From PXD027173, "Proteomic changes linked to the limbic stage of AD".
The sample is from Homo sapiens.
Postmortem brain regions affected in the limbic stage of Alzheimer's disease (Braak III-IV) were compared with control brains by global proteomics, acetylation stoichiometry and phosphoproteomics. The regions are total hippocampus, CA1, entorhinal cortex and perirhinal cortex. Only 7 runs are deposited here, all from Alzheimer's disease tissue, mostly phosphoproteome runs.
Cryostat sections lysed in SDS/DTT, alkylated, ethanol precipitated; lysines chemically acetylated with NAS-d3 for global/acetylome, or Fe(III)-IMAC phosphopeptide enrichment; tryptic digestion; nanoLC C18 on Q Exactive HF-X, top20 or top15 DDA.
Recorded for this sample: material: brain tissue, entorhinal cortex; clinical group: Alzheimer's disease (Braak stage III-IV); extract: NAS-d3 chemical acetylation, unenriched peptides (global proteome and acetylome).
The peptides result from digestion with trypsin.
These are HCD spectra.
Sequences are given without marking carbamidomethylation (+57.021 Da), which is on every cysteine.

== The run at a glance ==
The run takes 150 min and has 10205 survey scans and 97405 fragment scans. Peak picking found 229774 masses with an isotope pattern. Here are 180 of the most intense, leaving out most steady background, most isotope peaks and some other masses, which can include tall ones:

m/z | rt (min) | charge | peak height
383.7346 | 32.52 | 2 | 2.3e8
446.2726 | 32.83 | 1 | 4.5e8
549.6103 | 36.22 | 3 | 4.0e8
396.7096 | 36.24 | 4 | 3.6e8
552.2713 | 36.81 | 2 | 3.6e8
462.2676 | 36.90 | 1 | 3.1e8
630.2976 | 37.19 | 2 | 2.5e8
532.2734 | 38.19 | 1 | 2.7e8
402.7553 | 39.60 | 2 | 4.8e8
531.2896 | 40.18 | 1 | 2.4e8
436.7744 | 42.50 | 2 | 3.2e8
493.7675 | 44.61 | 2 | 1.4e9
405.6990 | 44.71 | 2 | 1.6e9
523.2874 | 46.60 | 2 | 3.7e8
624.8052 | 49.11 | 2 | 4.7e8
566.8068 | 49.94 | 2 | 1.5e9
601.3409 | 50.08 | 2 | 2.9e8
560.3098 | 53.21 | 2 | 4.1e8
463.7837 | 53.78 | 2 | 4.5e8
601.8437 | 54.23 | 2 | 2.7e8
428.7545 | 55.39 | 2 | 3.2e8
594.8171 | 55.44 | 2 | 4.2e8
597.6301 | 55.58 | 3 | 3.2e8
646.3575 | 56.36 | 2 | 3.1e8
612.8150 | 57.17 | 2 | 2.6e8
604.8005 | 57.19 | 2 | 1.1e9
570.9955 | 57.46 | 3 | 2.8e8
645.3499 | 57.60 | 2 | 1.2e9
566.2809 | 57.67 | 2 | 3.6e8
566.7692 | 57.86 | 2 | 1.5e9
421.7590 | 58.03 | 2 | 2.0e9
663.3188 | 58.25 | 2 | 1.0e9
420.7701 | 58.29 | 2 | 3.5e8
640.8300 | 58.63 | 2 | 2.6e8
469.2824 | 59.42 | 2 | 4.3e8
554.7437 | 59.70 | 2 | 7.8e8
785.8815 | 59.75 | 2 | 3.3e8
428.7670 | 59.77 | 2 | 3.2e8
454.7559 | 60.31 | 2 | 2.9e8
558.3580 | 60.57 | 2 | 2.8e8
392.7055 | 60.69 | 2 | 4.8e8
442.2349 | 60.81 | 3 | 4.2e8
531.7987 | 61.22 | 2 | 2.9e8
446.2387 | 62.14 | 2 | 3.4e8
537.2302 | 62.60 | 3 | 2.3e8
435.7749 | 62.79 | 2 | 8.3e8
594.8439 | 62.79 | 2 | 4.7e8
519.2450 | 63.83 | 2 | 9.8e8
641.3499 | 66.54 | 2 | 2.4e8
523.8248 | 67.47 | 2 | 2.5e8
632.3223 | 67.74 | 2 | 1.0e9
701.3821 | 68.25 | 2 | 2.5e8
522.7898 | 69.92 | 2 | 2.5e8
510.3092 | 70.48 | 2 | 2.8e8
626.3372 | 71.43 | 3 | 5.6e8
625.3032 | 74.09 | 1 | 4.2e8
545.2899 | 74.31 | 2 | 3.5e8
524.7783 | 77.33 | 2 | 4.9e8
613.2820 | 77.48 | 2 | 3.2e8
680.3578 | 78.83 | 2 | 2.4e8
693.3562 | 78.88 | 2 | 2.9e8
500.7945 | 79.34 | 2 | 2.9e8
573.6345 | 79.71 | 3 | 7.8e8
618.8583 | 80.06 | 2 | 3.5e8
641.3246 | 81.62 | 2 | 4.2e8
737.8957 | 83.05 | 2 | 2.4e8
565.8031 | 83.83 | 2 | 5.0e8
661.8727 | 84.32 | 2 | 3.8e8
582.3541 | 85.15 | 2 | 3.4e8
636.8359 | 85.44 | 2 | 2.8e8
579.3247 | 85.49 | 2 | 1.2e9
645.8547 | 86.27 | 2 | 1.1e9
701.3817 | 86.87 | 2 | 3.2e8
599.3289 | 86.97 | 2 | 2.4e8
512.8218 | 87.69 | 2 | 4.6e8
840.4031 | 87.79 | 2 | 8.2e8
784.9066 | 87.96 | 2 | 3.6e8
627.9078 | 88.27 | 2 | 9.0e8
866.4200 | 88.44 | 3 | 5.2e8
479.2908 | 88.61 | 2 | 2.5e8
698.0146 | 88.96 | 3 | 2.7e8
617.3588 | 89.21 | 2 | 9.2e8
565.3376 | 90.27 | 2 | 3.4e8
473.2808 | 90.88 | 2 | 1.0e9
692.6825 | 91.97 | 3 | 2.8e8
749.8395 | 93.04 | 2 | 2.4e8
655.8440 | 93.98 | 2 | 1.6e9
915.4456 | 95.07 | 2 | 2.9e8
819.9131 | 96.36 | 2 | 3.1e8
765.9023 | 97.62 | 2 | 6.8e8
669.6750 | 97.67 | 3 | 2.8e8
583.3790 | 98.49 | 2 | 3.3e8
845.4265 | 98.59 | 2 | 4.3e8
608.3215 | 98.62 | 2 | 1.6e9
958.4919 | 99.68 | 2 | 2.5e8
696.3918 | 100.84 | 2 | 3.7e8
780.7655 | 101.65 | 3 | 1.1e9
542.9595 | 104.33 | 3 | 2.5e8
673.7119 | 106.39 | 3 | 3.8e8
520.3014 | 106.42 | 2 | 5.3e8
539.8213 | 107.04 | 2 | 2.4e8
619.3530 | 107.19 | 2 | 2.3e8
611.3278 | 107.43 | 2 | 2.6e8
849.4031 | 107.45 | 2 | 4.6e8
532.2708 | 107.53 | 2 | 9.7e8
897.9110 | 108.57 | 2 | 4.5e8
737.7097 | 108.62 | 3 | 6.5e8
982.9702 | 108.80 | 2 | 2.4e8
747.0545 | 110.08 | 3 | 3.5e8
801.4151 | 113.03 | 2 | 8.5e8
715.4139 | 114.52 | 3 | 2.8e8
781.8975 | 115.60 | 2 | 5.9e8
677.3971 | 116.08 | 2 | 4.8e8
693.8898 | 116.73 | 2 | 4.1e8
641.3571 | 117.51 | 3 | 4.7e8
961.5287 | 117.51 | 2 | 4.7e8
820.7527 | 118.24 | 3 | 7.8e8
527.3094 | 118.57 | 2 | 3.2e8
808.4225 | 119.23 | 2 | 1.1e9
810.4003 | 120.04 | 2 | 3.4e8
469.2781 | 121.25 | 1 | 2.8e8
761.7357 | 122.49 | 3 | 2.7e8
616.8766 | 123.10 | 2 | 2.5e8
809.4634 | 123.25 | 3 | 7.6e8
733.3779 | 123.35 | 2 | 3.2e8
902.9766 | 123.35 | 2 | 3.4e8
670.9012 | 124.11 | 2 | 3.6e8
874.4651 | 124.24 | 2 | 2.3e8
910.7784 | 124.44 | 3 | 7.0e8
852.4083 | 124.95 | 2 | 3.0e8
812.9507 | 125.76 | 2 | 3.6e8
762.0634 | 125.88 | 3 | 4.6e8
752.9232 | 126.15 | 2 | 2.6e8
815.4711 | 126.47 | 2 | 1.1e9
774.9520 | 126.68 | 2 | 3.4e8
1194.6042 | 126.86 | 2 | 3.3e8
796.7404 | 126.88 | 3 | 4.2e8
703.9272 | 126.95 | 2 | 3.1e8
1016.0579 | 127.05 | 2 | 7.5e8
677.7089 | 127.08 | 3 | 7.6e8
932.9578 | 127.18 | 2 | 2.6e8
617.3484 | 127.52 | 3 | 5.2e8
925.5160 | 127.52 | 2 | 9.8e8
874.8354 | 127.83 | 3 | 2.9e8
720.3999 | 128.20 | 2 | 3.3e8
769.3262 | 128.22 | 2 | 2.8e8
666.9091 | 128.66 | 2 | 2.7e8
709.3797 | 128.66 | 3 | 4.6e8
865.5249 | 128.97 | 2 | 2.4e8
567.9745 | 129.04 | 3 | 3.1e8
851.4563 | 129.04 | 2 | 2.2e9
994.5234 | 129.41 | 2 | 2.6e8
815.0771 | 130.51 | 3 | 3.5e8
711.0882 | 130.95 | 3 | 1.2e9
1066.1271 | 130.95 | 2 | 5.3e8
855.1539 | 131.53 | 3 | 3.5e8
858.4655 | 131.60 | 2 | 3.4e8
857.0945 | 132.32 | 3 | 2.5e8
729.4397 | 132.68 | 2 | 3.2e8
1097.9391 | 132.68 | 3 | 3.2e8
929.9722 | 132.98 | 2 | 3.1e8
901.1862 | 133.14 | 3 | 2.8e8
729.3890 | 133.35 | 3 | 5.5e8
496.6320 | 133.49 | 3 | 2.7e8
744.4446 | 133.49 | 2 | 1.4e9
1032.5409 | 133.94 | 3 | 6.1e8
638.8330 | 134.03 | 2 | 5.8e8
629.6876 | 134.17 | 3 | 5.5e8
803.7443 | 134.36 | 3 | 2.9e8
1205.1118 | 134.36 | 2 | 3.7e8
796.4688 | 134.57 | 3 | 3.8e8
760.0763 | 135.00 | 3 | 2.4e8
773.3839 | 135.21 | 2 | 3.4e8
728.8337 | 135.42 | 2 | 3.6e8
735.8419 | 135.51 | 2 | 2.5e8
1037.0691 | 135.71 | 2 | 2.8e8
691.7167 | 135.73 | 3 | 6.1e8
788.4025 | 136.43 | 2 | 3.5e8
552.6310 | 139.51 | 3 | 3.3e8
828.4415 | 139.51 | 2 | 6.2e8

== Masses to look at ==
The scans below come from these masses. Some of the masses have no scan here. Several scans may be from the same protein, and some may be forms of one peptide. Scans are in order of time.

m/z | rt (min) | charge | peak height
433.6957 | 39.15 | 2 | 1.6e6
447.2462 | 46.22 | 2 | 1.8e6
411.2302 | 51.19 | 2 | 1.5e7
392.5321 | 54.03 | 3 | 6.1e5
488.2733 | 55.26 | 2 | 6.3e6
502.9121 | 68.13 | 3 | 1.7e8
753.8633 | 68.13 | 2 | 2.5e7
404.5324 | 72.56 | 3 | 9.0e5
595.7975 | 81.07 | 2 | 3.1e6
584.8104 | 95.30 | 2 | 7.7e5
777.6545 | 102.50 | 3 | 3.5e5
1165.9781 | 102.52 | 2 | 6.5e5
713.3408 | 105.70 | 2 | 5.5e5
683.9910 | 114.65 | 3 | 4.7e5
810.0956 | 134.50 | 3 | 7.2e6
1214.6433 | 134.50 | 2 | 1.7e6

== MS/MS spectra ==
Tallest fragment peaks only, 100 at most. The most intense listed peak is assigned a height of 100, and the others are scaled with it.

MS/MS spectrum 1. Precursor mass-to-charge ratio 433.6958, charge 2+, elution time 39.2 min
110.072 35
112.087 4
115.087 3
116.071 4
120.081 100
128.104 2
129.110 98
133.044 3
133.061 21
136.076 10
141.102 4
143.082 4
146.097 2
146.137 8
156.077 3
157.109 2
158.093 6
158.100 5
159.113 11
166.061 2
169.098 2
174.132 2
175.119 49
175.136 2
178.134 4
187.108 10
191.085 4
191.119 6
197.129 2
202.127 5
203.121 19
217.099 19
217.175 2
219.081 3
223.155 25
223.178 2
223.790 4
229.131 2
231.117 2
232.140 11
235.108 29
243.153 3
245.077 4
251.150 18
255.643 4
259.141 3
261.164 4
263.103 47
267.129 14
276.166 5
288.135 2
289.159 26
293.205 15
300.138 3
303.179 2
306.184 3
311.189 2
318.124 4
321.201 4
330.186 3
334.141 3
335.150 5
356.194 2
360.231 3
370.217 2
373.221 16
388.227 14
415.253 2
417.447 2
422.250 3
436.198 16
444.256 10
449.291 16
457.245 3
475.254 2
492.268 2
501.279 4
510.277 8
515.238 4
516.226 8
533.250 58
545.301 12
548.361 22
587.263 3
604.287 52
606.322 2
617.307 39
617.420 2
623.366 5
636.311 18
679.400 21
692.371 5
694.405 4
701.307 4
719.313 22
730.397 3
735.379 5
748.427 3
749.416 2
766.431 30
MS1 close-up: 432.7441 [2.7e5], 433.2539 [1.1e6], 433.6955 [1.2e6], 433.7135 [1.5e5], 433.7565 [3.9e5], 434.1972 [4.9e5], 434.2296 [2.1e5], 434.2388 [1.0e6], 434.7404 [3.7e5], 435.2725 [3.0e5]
Proposed peptides: {"FDAPTCR": 0.99}
Peak identities:
ion	m/z
Imm-F	120.081
y4	533.250
y5	604.287
y1	175.119
b2	263.103
a2	235.108
y6	719.313
y3	436.198
y4²⁺	267.129
y4-NH3	516.226
y1-NH3	158.093
y2	335.150
y2-NH3	318.124
y4-H2O	515.238
Imm-R-NH3	112.087
y6-H2O	701.307
y5-NH3	587.263
b3	334.141
Imm-C(cam)	133.044
y1-H2O	157.109

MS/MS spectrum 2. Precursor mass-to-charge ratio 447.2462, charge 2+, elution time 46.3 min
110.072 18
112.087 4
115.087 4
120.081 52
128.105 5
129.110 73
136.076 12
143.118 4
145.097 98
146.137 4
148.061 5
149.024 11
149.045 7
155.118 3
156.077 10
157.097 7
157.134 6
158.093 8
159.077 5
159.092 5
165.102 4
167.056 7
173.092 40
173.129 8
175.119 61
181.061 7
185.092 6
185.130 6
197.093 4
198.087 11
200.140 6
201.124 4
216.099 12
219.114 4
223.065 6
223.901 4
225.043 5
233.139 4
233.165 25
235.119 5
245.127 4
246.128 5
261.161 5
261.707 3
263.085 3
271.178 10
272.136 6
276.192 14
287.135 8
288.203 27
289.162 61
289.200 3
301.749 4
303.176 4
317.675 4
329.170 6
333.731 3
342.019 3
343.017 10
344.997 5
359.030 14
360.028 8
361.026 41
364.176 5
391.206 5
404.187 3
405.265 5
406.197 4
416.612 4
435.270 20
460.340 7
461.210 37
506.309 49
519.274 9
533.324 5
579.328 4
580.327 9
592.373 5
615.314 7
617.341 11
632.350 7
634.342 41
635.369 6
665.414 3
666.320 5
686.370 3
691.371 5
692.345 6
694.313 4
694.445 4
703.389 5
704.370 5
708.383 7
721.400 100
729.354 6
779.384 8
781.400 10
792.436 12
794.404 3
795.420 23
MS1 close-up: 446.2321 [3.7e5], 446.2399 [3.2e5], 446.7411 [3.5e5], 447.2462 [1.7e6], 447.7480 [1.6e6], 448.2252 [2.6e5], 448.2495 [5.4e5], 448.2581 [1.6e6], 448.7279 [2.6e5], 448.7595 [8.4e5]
Proposed peptides: {"TASQAFLR": 0.99}
Peak identities:
ion	m/z
y6	721.400
a2	145.097
y1	175.119
Imm-F	120.081
y4	506.309
b2	173.092
y2	288.203
y3	435.270
y7	792.436
y5-NH3	617.341
y2-NH3	271.178
int(ASQ)	287.135
y1-NH3	158.093
y6-NH3	704.370
y6-H2O	703.389
Imm-R-NH3	112.087

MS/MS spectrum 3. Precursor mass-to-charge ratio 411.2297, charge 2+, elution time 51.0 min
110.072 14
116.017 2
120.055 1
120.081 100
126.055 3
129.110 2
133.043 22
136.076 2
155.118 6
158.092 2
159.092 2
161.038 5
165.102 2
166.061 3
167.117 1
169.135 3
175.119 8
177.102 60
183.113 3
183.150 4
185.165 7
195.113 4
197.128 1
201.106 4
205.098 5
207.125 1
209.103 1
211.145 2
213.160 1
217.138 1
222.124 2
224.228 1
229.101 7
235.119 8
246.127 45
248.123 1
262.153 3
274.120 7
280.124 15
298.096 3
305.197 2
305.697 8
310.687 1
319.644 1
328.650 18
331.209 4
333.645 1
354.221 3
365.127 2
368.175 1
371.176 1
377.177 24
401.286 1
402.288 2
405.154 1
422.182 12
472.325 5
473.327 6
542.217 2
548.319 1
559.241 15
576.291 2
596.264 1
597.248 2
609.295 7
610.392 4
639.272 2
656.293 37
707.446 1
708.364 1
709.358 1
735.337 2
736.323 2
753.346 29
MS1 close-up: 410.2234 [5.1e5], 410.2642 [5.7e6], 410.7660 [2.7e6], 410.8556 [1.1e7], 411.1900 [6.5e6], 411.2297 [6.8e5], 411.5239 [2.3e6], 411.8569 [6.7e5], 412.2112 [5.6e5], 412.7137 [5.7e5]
Proposed peptides: {"LVYDGVR": 0.45, "something else": 0.55}
Peak identities:
ion	m/z
y1	175.119
y5	609.295
a2	185.165
y3	331.209
y1-NH3	158.092
Imm-Y	136.076
y6	708.364
b2	213.160
Probable second peptide in the scan: GFCLPPHCSR (3+), giving b2 205.098, y2 262.153, b3 365.127, y3 422.182, y4 559.241, y5 656.293, y6 753.346

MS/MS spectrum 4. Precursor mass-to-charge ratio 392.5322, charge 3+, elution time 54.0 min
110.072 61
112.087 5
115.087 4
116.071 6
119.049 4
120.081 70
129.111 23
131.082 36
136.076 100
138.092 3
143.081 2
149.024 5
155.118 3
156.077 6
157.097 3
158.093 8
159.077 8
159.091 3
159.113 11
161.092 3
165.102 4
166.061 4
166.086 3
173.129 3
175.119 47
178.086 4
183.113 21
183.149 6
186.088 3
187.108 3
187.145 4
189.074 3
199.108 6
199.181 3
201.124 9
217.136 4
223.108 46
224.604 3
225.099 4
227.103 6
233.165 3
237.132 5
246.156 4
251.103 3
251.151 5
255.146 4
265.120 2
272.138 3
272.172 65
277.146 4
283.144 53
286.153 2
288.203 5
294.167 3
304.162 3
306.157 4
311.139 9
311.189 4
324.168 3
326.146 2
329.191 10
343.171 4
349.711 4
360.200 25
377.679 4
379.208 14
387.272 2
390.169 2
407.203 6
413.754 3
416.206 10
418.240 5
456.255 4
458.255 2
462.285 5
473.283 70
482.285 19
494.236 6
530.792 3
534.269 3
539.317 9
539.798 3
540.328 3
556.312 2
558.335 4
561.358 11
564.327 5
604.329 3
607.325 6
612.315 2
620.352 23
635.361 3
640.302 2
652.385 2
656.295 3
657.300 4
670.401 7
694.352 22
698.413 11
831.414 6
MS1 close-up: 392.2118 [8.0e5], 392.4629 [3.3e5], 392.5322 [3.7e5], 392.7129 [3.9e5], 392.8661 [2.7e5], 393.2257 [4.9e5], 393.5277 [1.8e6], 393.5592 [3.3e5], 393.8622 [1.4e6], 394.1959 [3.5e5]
Proposed peptides: {"SASVHSLDGFR": 0.99}
Peak identities:
ion	m/z
Imm-F	120.081
Imm-H	110.072
y1	175.119
a2	131.082
y6	694.352
y3	379.208
y7²⁺	416.206
b2	159.077
y1-NH3	158.093
y7	831.414
y7-H2O²⁺	407.203
y5	607.325
y4	494.236
Imm-R-NH3	112.087
int(SVH-H2O)	306.157
int(SVH)	324.168
y5²⁺	304.162

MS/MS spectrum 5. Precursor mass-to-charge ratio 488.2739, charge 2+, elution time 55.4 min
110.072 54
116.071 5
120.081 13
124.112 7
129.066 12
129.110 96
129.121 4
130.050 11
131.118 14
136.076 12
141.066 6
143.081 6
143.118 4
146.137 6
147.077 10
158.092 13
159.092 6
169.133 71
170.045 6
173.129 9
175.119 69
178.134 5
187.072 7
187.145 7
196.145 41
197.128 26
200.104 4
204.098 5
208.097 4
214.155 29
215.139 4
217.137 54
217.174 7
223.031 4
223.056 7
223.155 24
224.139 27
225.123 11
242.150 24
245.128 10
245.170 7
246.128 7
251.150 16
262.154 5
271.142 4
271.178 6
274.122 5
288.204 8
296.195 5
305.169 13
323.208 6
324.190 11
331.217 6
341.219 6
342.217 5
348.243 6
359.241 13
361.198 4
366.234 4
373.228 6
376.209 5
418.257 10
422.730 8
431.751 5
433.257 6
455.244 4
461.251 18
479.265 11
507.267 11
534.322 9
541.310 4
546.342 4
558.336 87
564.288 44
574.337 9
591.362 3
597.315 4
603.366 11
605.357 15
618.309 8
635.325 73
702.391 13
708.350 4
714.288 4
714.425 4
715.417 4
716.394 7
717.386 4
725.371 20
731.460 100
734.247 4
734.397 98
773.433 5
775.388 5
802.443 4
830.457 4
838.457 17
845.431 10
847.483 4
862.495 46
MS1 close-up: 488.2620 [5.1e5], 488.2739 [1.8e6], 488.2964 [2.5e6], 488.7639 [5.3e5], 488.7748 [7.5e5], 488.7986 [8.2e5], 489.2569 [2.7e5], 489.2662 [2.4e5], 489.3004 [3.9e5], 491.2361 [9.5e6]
Proposed peptides: {"QLVAGGQFR": 0.99}
Peak identities:
ion	m/z
y7	734.397
y6	635.325
y1	175.119
y5	564.288
a2	214.155
b2-H2O	224.139
b2	242.150
Imm-F	120.081
y1-NH3	158.092
b3-NH3	324.190
precursor-H2O²⁺	479.265
y4	507.267
b2-NH3	225.123
b3-H2O	323.208
b3	341.219
y8	847.483
y8-NH3	830.457

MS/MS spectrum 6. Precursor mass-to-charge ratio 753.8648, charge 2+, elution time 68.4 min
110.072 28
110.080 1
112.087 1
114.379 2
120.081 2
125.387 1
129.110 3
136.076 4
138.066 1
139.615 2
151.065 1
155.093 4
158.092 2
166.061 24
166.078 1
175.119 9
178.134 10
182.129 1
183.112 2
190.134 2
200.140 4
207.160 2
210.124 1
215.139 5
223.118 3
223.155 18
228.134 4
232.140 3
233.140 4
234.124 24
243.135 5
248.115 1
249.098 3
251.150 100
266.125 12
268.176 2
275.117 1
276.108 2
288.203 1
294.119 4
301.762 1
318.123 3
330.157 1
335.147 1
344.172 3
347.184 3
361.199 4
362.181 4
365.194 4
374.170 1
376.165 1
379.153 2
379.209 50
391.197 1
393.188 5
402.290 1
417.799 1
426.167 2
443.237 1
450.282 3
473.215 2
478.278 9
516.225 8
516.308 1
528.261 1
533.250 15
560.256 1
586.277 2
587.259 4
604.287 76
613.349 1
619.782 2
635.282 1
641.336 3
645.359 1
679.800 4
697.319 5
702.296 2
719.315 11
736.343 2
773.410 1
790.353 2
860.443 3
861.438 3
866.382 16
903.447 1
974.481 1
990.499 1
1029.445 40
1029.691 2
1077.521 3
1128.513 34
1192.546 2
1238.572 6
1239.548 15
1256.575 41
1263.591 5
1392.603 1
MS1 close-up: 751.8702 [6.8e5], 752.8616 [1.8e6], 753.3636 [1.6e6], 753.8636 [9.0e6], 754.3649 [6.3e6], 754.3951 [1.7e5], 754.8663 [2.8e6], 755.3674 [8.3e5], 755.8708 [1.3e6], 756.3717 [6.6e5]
Relative to scan 1, the neutral mass is about 640.34 Da heavier. Shared peaks include scan 1's y1, y2, y4, y5 and y6. Moved by the same mass: scan 1's b3 to 974.481 (b8 here).
Proposed peptides: {"LHQVYFDAPTCR": 0.99}
Peak identities:
ion	m/z
b2	251.150
y5	604.287
b3	379.209
y10	1256.575
y8	1029.445
y9	1128.513
Imm-H	110.072
a2	223.155
y7	866.382
y4	533.250
y10-NH3	1239.548
int(HQ)	266.125
y6	719.315
b4	478.278
y1	175.119
y4-NH3	516.225
y10-H2O	1238.572
y11²⁺	697.319
b3-NH3	362.181
b2-H2O	233.140
int(HQV)	365.194
Imm-Y	136.076
int(QV)	228.134
int(QV-CO)	200.140
b3-H2O	361.199
y5-NH3	587.259
b5	641.336
y2-NH3	318.123
a4	450.282
y10-H2O²⁺	619.782
y5-H2O	586.277
Imm-F	120.081
int(YFD)	426.167
y1-NH3	158.092
int(QVY)	391.197
b8	974.481
a5	613.349
y2	335.147
int(HQVY)	528.261
Imm-R-NH3	112.087

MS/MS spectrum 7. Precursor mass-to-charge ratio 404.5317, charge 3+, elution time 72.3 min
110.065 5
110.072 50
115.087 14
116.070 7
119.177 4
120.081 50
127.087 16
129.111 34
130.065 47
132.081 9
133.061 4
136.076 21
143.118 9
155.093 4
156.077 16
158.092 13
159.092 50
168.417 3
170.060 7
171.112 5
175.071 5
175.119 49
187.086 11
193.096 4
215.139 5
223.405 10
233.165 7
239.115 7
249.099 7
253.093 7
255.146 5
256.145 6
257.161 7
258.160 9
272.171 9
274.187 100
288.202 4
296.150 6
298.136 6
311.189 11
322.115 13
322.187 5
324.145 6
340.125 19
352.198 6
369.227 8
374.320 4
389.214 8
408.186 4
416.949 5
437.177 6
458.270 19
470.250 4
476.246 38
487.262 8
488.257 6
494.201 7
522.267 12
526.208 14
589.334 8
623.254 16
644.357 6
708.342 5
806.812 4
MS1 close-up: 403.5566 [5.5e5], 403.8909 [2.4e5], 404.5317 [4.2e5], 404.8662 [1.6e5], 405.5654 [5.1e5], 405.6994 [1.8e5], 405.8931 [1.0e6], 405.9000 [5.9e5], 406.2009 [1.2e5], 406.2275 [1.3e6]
Proposed peptides: {"SDHWPLSDVR": 0.98}
Peak identities:
ion	m/z
y2	274.187
Imm-W	159.092
Imm-H	110.072
y1	175.119
y4	476.246
b3	340.125
b5	623.254
b4	526.208
y1-NH3	158.092
b3-H2O	322.115
y5	589.334
y3	389.214
y2-NH3	257.161
int(DH)	253.093
int(HW)	324.145
int(HW-CO)	296.150
a2	175.071

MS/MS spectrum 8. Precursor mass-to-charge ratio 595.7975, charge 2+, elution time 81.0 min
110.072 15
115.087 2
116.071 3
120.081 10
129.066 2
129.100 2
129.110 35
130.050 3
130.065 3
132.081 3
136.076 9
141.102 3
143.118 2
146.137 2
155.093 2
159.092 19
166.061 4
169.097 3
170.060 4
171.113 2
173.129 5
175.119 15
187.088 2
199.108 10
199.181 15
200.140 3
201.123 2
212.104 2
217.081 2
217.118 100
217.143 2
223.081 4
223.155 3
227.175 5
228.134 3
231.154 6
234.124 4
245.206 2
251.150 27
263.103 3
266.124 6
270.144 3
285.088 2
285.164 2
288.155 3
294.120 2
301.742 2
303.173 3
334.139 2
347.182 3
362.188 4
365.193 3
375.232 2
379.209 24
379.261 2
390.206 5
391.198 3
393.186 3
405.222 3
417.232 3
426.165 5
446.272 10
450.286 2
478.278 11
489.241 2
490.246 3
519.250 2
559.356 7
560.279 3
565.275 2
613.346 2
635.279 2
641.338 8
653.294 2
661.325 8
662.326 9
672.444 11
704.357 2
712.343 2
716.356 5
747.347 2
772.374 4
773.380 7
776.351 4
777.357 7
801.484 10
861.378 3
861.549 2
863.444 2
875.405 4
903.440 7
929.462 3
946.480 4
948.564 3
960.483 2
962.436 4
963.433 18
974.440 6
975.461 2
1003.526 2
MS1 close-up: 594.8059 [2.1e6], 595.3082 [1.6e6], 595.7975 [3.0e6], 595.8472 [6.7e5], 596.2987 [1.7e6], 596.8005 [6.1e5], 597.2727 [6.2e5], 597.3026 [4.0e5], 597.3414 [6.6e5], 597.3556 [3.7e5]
Compared with scan 6, the neutral mass is about 316.13 Da lighter. Shared peaks include scan 6's b2, b3, b4 and b5. Moved by the same mass: scan 6's y4 to 217.118 (y2 here), y5 to 288.155 (y3 here).
Proposed peptides: {"LHQVYFDAPT": 0.99}
Peak identities:
ion	m/z
y2	217.118
b2	251.150
b3	379.209
Imm-H	110.072
b4	478.278
Imm-F	120.081
y2-H2O	199.108
Imm-Y	136.076
b5	641.338
b7	903.440
int(YFD)	426.165
y3	288.155
int(HQV)	365.193
a2	223.155
int(QVY)	391.198
y3-H2O	270.144
a5	613.346
int(FDA)	334.139

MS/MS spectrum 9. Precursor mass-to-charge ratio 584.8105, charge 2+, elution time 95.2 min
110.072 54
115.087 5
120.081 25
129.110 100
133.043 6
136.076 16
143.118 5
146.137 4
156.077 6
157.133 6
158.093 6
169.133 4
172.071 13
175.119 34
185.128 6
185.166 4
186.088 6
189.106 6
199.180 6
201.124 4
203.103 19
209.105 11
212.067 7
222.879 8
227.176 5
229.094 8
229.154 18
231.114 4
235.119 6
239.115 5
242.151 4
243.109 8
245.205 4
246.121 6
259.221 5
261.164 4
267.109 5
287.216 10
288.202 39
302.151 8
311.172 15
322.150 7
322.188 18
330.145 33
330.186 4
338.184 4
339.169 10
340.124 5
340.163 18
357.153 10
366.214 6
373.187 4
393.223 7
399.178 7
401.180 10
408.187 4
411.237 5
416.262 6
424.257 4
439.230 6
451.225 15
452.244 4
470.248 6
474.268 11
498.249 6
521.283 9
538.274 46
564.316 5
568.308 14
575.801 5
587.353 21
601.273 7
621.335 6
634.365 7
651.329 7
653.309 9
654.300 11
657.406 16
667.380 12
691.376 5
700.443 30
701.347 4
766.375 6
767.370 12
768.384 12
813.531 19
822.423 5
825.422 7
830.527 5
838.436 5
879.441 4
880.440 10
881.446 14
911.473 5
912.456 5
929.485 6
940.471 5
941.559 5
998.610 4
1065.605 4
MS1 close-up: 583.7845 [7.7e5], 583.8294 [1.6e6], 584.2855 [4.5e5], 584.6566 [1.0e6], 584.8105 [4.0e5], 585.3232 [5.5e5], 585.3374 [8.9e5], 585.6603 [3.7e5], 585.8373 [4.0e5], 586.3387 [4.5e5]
Proposed peptides: no peptide assigned

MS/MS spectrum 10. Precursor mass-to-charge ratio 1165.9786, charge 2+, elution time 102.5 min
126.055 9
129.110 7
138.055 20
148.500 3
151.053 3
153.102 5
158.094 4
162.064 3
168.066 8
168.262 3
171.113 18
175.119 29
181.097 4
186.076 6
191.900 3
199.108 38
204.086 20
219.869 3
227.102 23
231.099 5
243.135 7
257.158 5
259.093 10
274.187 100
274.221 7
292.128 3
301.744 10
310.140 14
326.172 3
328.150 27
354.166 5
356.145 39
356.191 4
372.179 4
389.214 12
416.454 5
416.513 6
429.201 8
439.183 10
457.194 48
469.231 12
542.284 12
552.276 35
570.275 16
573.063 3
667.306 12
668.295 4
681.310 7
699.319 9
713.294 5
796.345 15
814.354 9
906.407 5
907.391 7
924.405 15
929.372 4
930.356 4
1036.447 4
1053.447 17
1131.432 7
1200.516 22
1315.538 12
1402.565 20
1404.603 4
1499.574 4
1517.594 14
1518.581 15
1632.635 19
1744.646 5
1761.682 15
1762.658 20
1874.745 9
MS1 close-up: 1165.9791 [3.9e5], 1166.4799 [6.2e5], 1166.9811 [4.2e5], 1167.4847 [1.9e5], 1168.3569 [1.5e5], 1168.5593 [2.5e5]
Proposed peptides: {"TPEELEDDSDFEQEDYDVR": 0.99}
Peak identities:
ion	m/z
y2	274.187
b4	457.194
int(PEE)	356.145
b2	199.108
y4	552.276
y1	175.119
b3	328.150
int(PE)	227.102
y9	1200.516
y11	1402.565
b15-NH3	1762.658
y13	1632.635
a2	171.113
y8	1053.447
b5	570.275
y14	1761.682
b13-NH3	1518.581
y6	796.345
y7	924.405
b3-H2O	310.140
y12	1517.594
y3	389.214
y5	667.306
int(PEEL)	469.231
a5	542.284
y10	1315.538
b4-H2O	439.183
int(EE)	259.093
b6	699.319
y15	1874.745
b7	814.354
a4	429.201
int(EL)	243.135
b10	1131.432
b6-H2O	681.310
y7-NH3	907.391
int(EEL-H2O)	354.166
y2-NH3	257.158
int(PEELED)	713.294
y7-H2O	906.407
y14-NH3	1744.646
int(EE-CO)	231.099
b8	929.372
int(EEL)	372.179
y12-H2O	1499.574
y1-NH3	158.094
b2-H2O	181.097

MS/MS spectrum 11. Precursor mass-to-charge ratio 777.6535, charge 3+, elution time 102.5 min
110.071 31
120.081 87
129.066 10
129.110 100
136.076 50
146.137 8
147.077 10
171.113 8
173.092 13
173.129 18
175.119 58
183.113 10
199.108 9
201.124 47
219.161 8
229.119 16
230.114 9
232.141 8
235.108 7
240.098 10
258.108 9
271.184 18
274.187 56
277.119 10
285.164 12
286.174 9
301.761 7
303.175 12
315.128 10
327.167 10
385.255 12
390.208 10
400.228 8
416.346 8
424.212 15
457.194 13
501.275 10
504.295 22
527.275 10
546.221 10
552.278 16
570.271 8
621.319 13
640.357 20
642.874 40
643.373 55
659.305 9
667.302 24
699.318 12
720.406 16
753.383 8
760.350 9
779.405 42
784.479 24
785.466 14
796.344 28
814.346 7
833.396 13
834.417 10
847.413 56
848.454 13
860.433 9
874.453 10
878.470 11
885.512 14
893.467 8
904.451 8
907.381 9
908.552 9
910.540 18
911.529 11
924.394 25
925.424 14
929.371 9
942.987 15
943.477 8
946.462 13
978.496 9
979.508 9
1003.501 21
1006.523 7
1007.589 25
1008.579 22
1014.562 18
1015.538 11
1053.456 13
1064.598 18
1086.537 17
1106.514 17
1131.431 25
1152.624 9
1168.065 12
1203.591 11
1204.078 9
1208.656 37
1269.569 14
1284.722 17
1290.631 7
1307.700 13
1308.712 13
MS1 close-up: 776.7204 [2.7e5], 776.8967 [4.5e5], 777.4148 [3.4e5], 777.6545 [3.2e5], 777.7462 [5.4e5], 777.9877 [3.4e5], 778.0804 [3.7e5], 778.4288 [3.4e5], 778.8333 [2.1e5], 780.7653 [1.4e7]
Same neutral mass as scan 10, at another charge and at about the same time. Recurring here: that scan's b10, y1, y2, y4, y5, y6, y7 and y8.
Proposed peptides: {"TPEELEDDSDFEQEDYDVR": 0.99}
Peak identities:
ion	m/z
Imm-F	120.081
y1	175.119
y2	274.187
Imm-Y	136.076
y6	796.344
b10	1131.431
y7	924.394
y5	667.302
y4	552.278
y8	1053.456
b4	457.194
b6	699.318
b8	929.371
b2	199.108
y7-NH3	907.381
a2	171.113
b5	570.271
b7	814.346

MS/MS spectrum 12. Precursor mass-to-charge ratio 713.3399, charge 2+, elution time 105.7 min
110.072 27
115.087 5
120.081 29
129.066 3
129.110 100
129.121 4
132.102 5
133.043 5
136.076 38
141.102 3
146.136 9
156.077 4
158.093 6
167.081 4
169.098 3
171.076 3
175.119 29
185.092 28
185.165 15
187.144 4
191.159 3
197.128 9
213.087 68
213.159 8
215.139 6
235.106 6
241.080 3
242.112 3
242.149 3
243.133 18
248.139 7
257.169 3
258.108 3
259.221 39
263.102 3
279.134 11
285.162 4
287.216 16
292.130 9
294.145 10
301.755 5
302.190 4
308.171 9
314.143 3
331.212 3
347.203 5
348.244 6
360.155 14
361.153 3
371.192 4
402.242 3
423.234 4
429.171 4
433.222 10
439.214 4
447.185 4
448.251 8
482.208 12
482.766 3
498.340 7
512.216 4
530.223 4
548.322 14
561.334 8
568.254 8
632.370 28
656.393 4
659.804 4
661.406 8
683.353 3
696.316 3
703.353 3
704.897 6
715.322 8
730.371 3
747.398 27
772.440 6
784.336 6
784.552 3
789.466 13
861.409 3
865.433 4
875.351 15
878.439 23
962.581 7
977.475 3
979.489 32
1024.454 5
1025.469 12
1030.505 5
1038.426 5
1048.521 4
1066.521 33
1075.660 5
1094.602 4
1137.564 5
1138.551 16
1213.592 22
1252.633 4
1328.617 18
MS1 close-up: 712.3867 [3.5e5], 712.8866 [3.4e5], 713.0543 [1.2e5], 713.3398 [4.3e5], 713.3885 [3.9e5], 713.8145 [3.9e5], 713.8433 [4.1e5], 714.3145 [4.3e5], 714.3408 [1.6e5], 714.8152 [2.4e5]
Proposed peptides: {"PDFSTMDALTATR": 0.99}
Peak identities:
ion	m/z
b2	213.087
y10	1066.521
y9	979.489
y1	175.119
Imm-F	120.081
a2	185.092
y6	632.370
y7	747.398
y8	878.439
y11	1213.592
y12	1328.617
b3	360.155
y4	448.251
y5	561.334
y1-NH3	158.093
y3	347.203
b4	447.185
b5-H2O	530.223
y8-NH3	861.409
y7-NH3	730.371

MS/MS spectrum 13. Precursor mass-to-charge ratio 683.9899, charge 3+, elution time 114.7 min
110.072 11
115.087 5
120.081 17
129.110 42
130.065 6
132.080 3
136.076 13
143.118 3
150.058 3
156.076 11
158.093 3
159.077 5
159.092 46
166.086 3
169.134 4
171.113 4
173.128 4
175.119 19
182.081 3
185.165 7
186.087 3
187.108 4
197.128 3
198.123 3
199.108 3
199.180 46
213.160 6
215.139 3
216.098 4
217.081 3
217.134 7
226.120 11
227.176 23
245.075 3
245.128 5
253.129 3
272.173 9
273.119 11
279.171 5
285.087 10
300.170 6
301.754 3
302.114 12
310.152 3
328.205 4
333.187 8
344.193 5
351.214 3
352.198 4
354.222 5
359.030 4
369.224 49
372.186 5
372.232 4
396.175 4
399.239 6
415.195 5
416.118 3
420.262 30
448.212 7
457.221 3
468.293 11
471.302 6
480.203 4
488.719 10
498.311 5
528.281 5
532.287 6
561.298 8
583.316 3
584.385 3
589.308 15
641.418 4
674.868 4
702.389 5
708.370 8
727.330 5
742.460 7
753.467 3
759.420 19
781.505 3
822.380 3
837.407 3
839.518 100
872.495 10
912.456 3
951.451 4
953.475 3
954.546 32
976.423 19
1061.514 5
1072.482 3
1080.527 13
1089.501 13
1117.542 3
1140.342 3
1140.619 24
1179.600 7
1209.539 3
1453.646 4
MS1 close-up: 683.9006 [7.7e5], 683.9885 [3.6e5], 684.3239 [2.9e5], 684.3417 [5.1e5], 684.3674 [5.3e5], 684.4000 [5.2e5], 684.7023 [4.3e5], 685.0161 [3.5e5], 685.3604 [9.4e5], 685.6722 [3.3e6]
Proposed peptides: {"SANVPQPFEENEFIDASR": 0.90}
Peak identities:
ion	m/z
y1	175.119
Imm-F	120.081
b3	273.119
y6	708.370
y5	561.298
y3	333.187
y4	448.212
b2	159.077
y12²⁺	727.330
a3	245.128
a4	344.193
b4	372.186
y12	1453.646
y4-NH3²⁺	216.098
y8	951.451
y1-NH3	158.093
y10	1209.539
y7	837.407

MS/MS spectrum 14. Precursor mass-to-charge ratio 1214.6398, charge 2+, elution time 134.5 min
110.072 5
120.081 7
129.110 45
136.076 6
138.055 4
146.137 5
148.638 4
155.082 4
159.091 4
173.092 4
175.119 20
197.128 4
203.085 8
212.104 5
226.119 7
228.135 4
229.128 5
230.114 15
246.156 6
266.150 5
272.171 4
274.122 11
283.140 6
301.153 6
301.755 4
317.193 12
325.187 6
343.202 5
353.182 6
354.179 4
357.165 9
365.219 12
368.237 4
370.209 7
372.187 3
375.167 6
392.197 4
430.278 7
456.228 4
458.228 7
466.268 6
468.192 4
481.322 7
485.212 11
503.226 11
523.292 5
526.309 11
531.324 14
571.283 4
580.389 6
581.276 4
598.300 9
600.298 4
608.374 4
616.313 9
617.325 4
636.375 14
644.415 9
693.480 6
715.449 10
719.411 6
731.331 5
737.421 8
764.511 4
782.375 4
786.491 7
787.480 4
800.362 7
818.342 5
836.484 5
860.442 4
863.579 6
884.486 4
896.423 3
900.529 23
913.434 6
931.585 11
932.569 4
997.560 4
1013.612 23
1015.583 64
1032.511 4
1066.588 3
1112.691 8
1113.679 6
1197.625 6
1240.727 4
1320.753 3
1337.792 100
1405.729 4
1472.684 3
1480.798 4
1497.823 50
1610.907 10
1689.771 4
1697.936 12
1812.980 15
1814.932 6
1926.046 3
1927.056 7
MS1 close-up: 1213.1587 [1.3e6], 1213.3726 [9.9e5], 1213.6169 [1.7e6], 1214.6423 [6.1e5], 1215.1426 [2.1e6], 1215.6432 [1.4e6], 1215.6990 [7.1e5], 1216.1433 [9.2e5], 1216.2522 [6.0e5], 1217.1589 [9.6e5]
Proposed peptides: {"MAATQIDSLCPQVINAALTLAAR": 0.99}
Peak identities:
ion	m/z
y13	1337.792
y14	1497.823
y9	900.529
y10	1013.612
y1	175.119
y17	1812.980
int(TQ)	230.114
y5	531.324
y3	317.193
y16	1697.936
b5-H2O	485.212
b3	274.122
b5	503.226
y7	715.449
y15	1610.907
b6	616.313
b4-H2O	357.165
b6-H2O	598.300
y6	644.415
b2	203.085
y11	1112.691
int(INAA)	370.209
y18+i	1927.056
int(PQ)	226.119
y4	430.278
b8-H2O	800.362
y8	786.491
int(TQID)	458.228
int(PQV)	325.187
b4	375.167
int(ATQ)	301.153
int(ATQ-H2O)	283.140
y2	246.156
b9-H2O	913.434
b7	731.331
int(TQ-H2O)	212.104
y2-NH3	229.128
y14-NH3	1480.798
int(AT-H2O)	155.082
int(QV)	228.135
int(AT)	173.092
y12	1240.727
y18	1926.046
int(AATQ)	372.187
y13-NH3	1320.753

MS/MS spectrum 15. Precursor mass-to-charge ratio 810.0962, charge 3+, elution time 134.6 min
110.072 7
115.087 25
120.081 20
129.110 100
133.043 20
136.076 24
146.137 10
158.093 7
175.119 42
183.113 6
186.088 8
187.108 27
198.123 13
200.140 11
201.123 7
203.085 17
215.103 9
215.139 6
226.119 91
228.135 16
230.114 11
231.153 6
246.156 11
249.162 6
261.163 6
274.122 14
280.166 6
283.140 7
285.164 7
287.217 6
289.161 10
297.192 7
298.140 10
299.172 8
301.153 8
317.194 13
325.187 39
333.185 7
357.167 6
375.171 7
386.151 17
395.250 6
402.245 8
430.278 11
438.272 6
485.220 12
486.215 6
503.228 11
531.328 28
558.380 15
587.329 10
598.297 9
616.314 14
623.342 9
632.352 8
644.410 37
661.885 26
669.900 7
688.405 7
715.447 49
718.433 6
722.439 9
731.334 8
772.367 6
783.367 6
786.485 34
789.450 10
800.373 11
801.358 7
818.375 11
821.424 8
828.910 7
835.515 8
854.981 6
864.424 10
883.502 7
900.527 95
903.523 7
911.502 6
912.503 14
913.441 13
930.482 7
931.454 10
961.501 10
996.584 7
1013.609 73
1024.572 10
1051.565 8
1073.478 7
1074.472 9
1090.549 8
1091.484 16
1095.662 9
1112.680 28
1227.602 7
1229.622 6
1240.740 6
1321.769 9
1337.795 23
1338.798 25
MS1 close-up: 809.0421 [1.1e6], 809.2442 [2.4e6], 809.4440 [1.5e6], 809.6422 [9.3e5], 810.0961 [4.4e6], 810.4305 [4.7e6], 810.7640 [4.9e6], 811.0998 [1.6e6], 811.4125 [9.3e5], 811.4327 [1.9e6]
Same neutral mass as scan 14, at another charge and at about the same time. Recurring here: that scan's y6, y7, y8, y9, y10, y11, y12 and y13.
Proposed peptides: {"MAATQIDSLCPQVINAALTLAAR": 0.99}
Peak identities:
ion	m/z
y9	900.527
int(PQ)	226.119
y10	1013.609
y7	715.447
y1	175.119
int(PQV)	325.187
y6	644.410
y8	786.485
y11	1112.680
y5	531.328
y13+i	1338.798
y13	1337.795
Imm-C(cam)	133.043
int(CPQ)	386.151
b2	203.085
b10	1091.484
int(QV)	228.135
b6	616.314
b3	274.122
b9-H2O	913.441
int(PQ-CO)	198.123
y3	317.194
b5-H2O	485.220
int(TQ)	230.114
b5	503.228
y4	430.278
int(QV-CO)	200.140
y2	246.156
b8	818.375
b9	931.454
y11-NH3	1095.662
b6-H2O	598.297
b10-H2O+i	1074.472
int(NA)	186.088
int(INA)	299.172
b7	731.334
int(ATQ)	301.153
b10-H2O	1073.478
int(ATQ-H2O)	283.140
y10-NH3	996.584
int(SL)	201.123
y1-NH3	158.093
b4	375.171
y9-NH3	883.502
int(PQVI)	438.272
int(LT)	215.139
y12	1240.740
int(SL-H2O)	183.113

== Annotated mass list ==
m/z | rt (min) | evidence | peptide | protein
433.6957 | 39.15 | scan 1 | FDAPTCR | SYP
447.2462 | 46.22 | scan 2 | TASQAFLR | CTNNA2
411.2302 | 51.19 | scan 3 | LVYDGVR (only a guess) | CTNNA2, if the peptide is right
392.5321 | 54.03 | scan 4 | SASVHSLDGFR | FIBP
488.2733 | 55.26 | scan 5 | QLVAGGQFR | SYP
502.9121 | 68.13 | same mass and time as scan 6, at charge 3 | LHQVYFDAPTCR | SYP
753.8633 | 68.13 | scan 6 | LHQVYFDAPTCR | SYP
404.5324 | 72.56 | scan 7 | SDHWPLSDVR | FIBP
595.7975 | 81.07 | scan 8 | LHQVYFDAPT | SYP
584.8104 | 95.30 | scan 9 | unassigned | -
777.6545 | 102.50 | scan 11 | TPEELEDDSDFEQEDYDVR | CTNNA2
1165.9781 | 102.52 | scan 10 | TPEELEDDSDFEQEDYDVR | CTNNA2
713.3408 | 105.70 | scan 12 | PDFSTMDALTATR | ARHGAP35
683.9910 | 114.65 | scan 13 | SANVPQPFEENEFIDASR | CTNNA2
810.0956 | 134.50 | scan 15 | MAATQIDSLCPQVINAALTLAAR | CTNNA2
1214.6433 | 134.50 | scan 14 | MAATQIDSLCPQVINAALTLAAR | CTNNA2

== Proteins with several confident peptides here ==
- Scans 1, 5, 6 and 8: 4 peptides of Synaptophysin (SYP, P08247). These scans cover residues 12-20 and 77-88 of its 313 residues.
- Scans 2, 10, 11, 13, 14 and 15: 4 peptides of Catenin alpha-2 (CTNNA2, P26232). These scans cover residues 222-229, 450-472, 597-614 and 632-650 of its 953 residues. Scan 3 may belong here too.
- Scans 4 and 7: 2 peptides of Acidic fibroblast growth factor intracellular-binding protein (FIBP, O43427). These scans cover residues 316-325 and 332-342 of its 364 residues.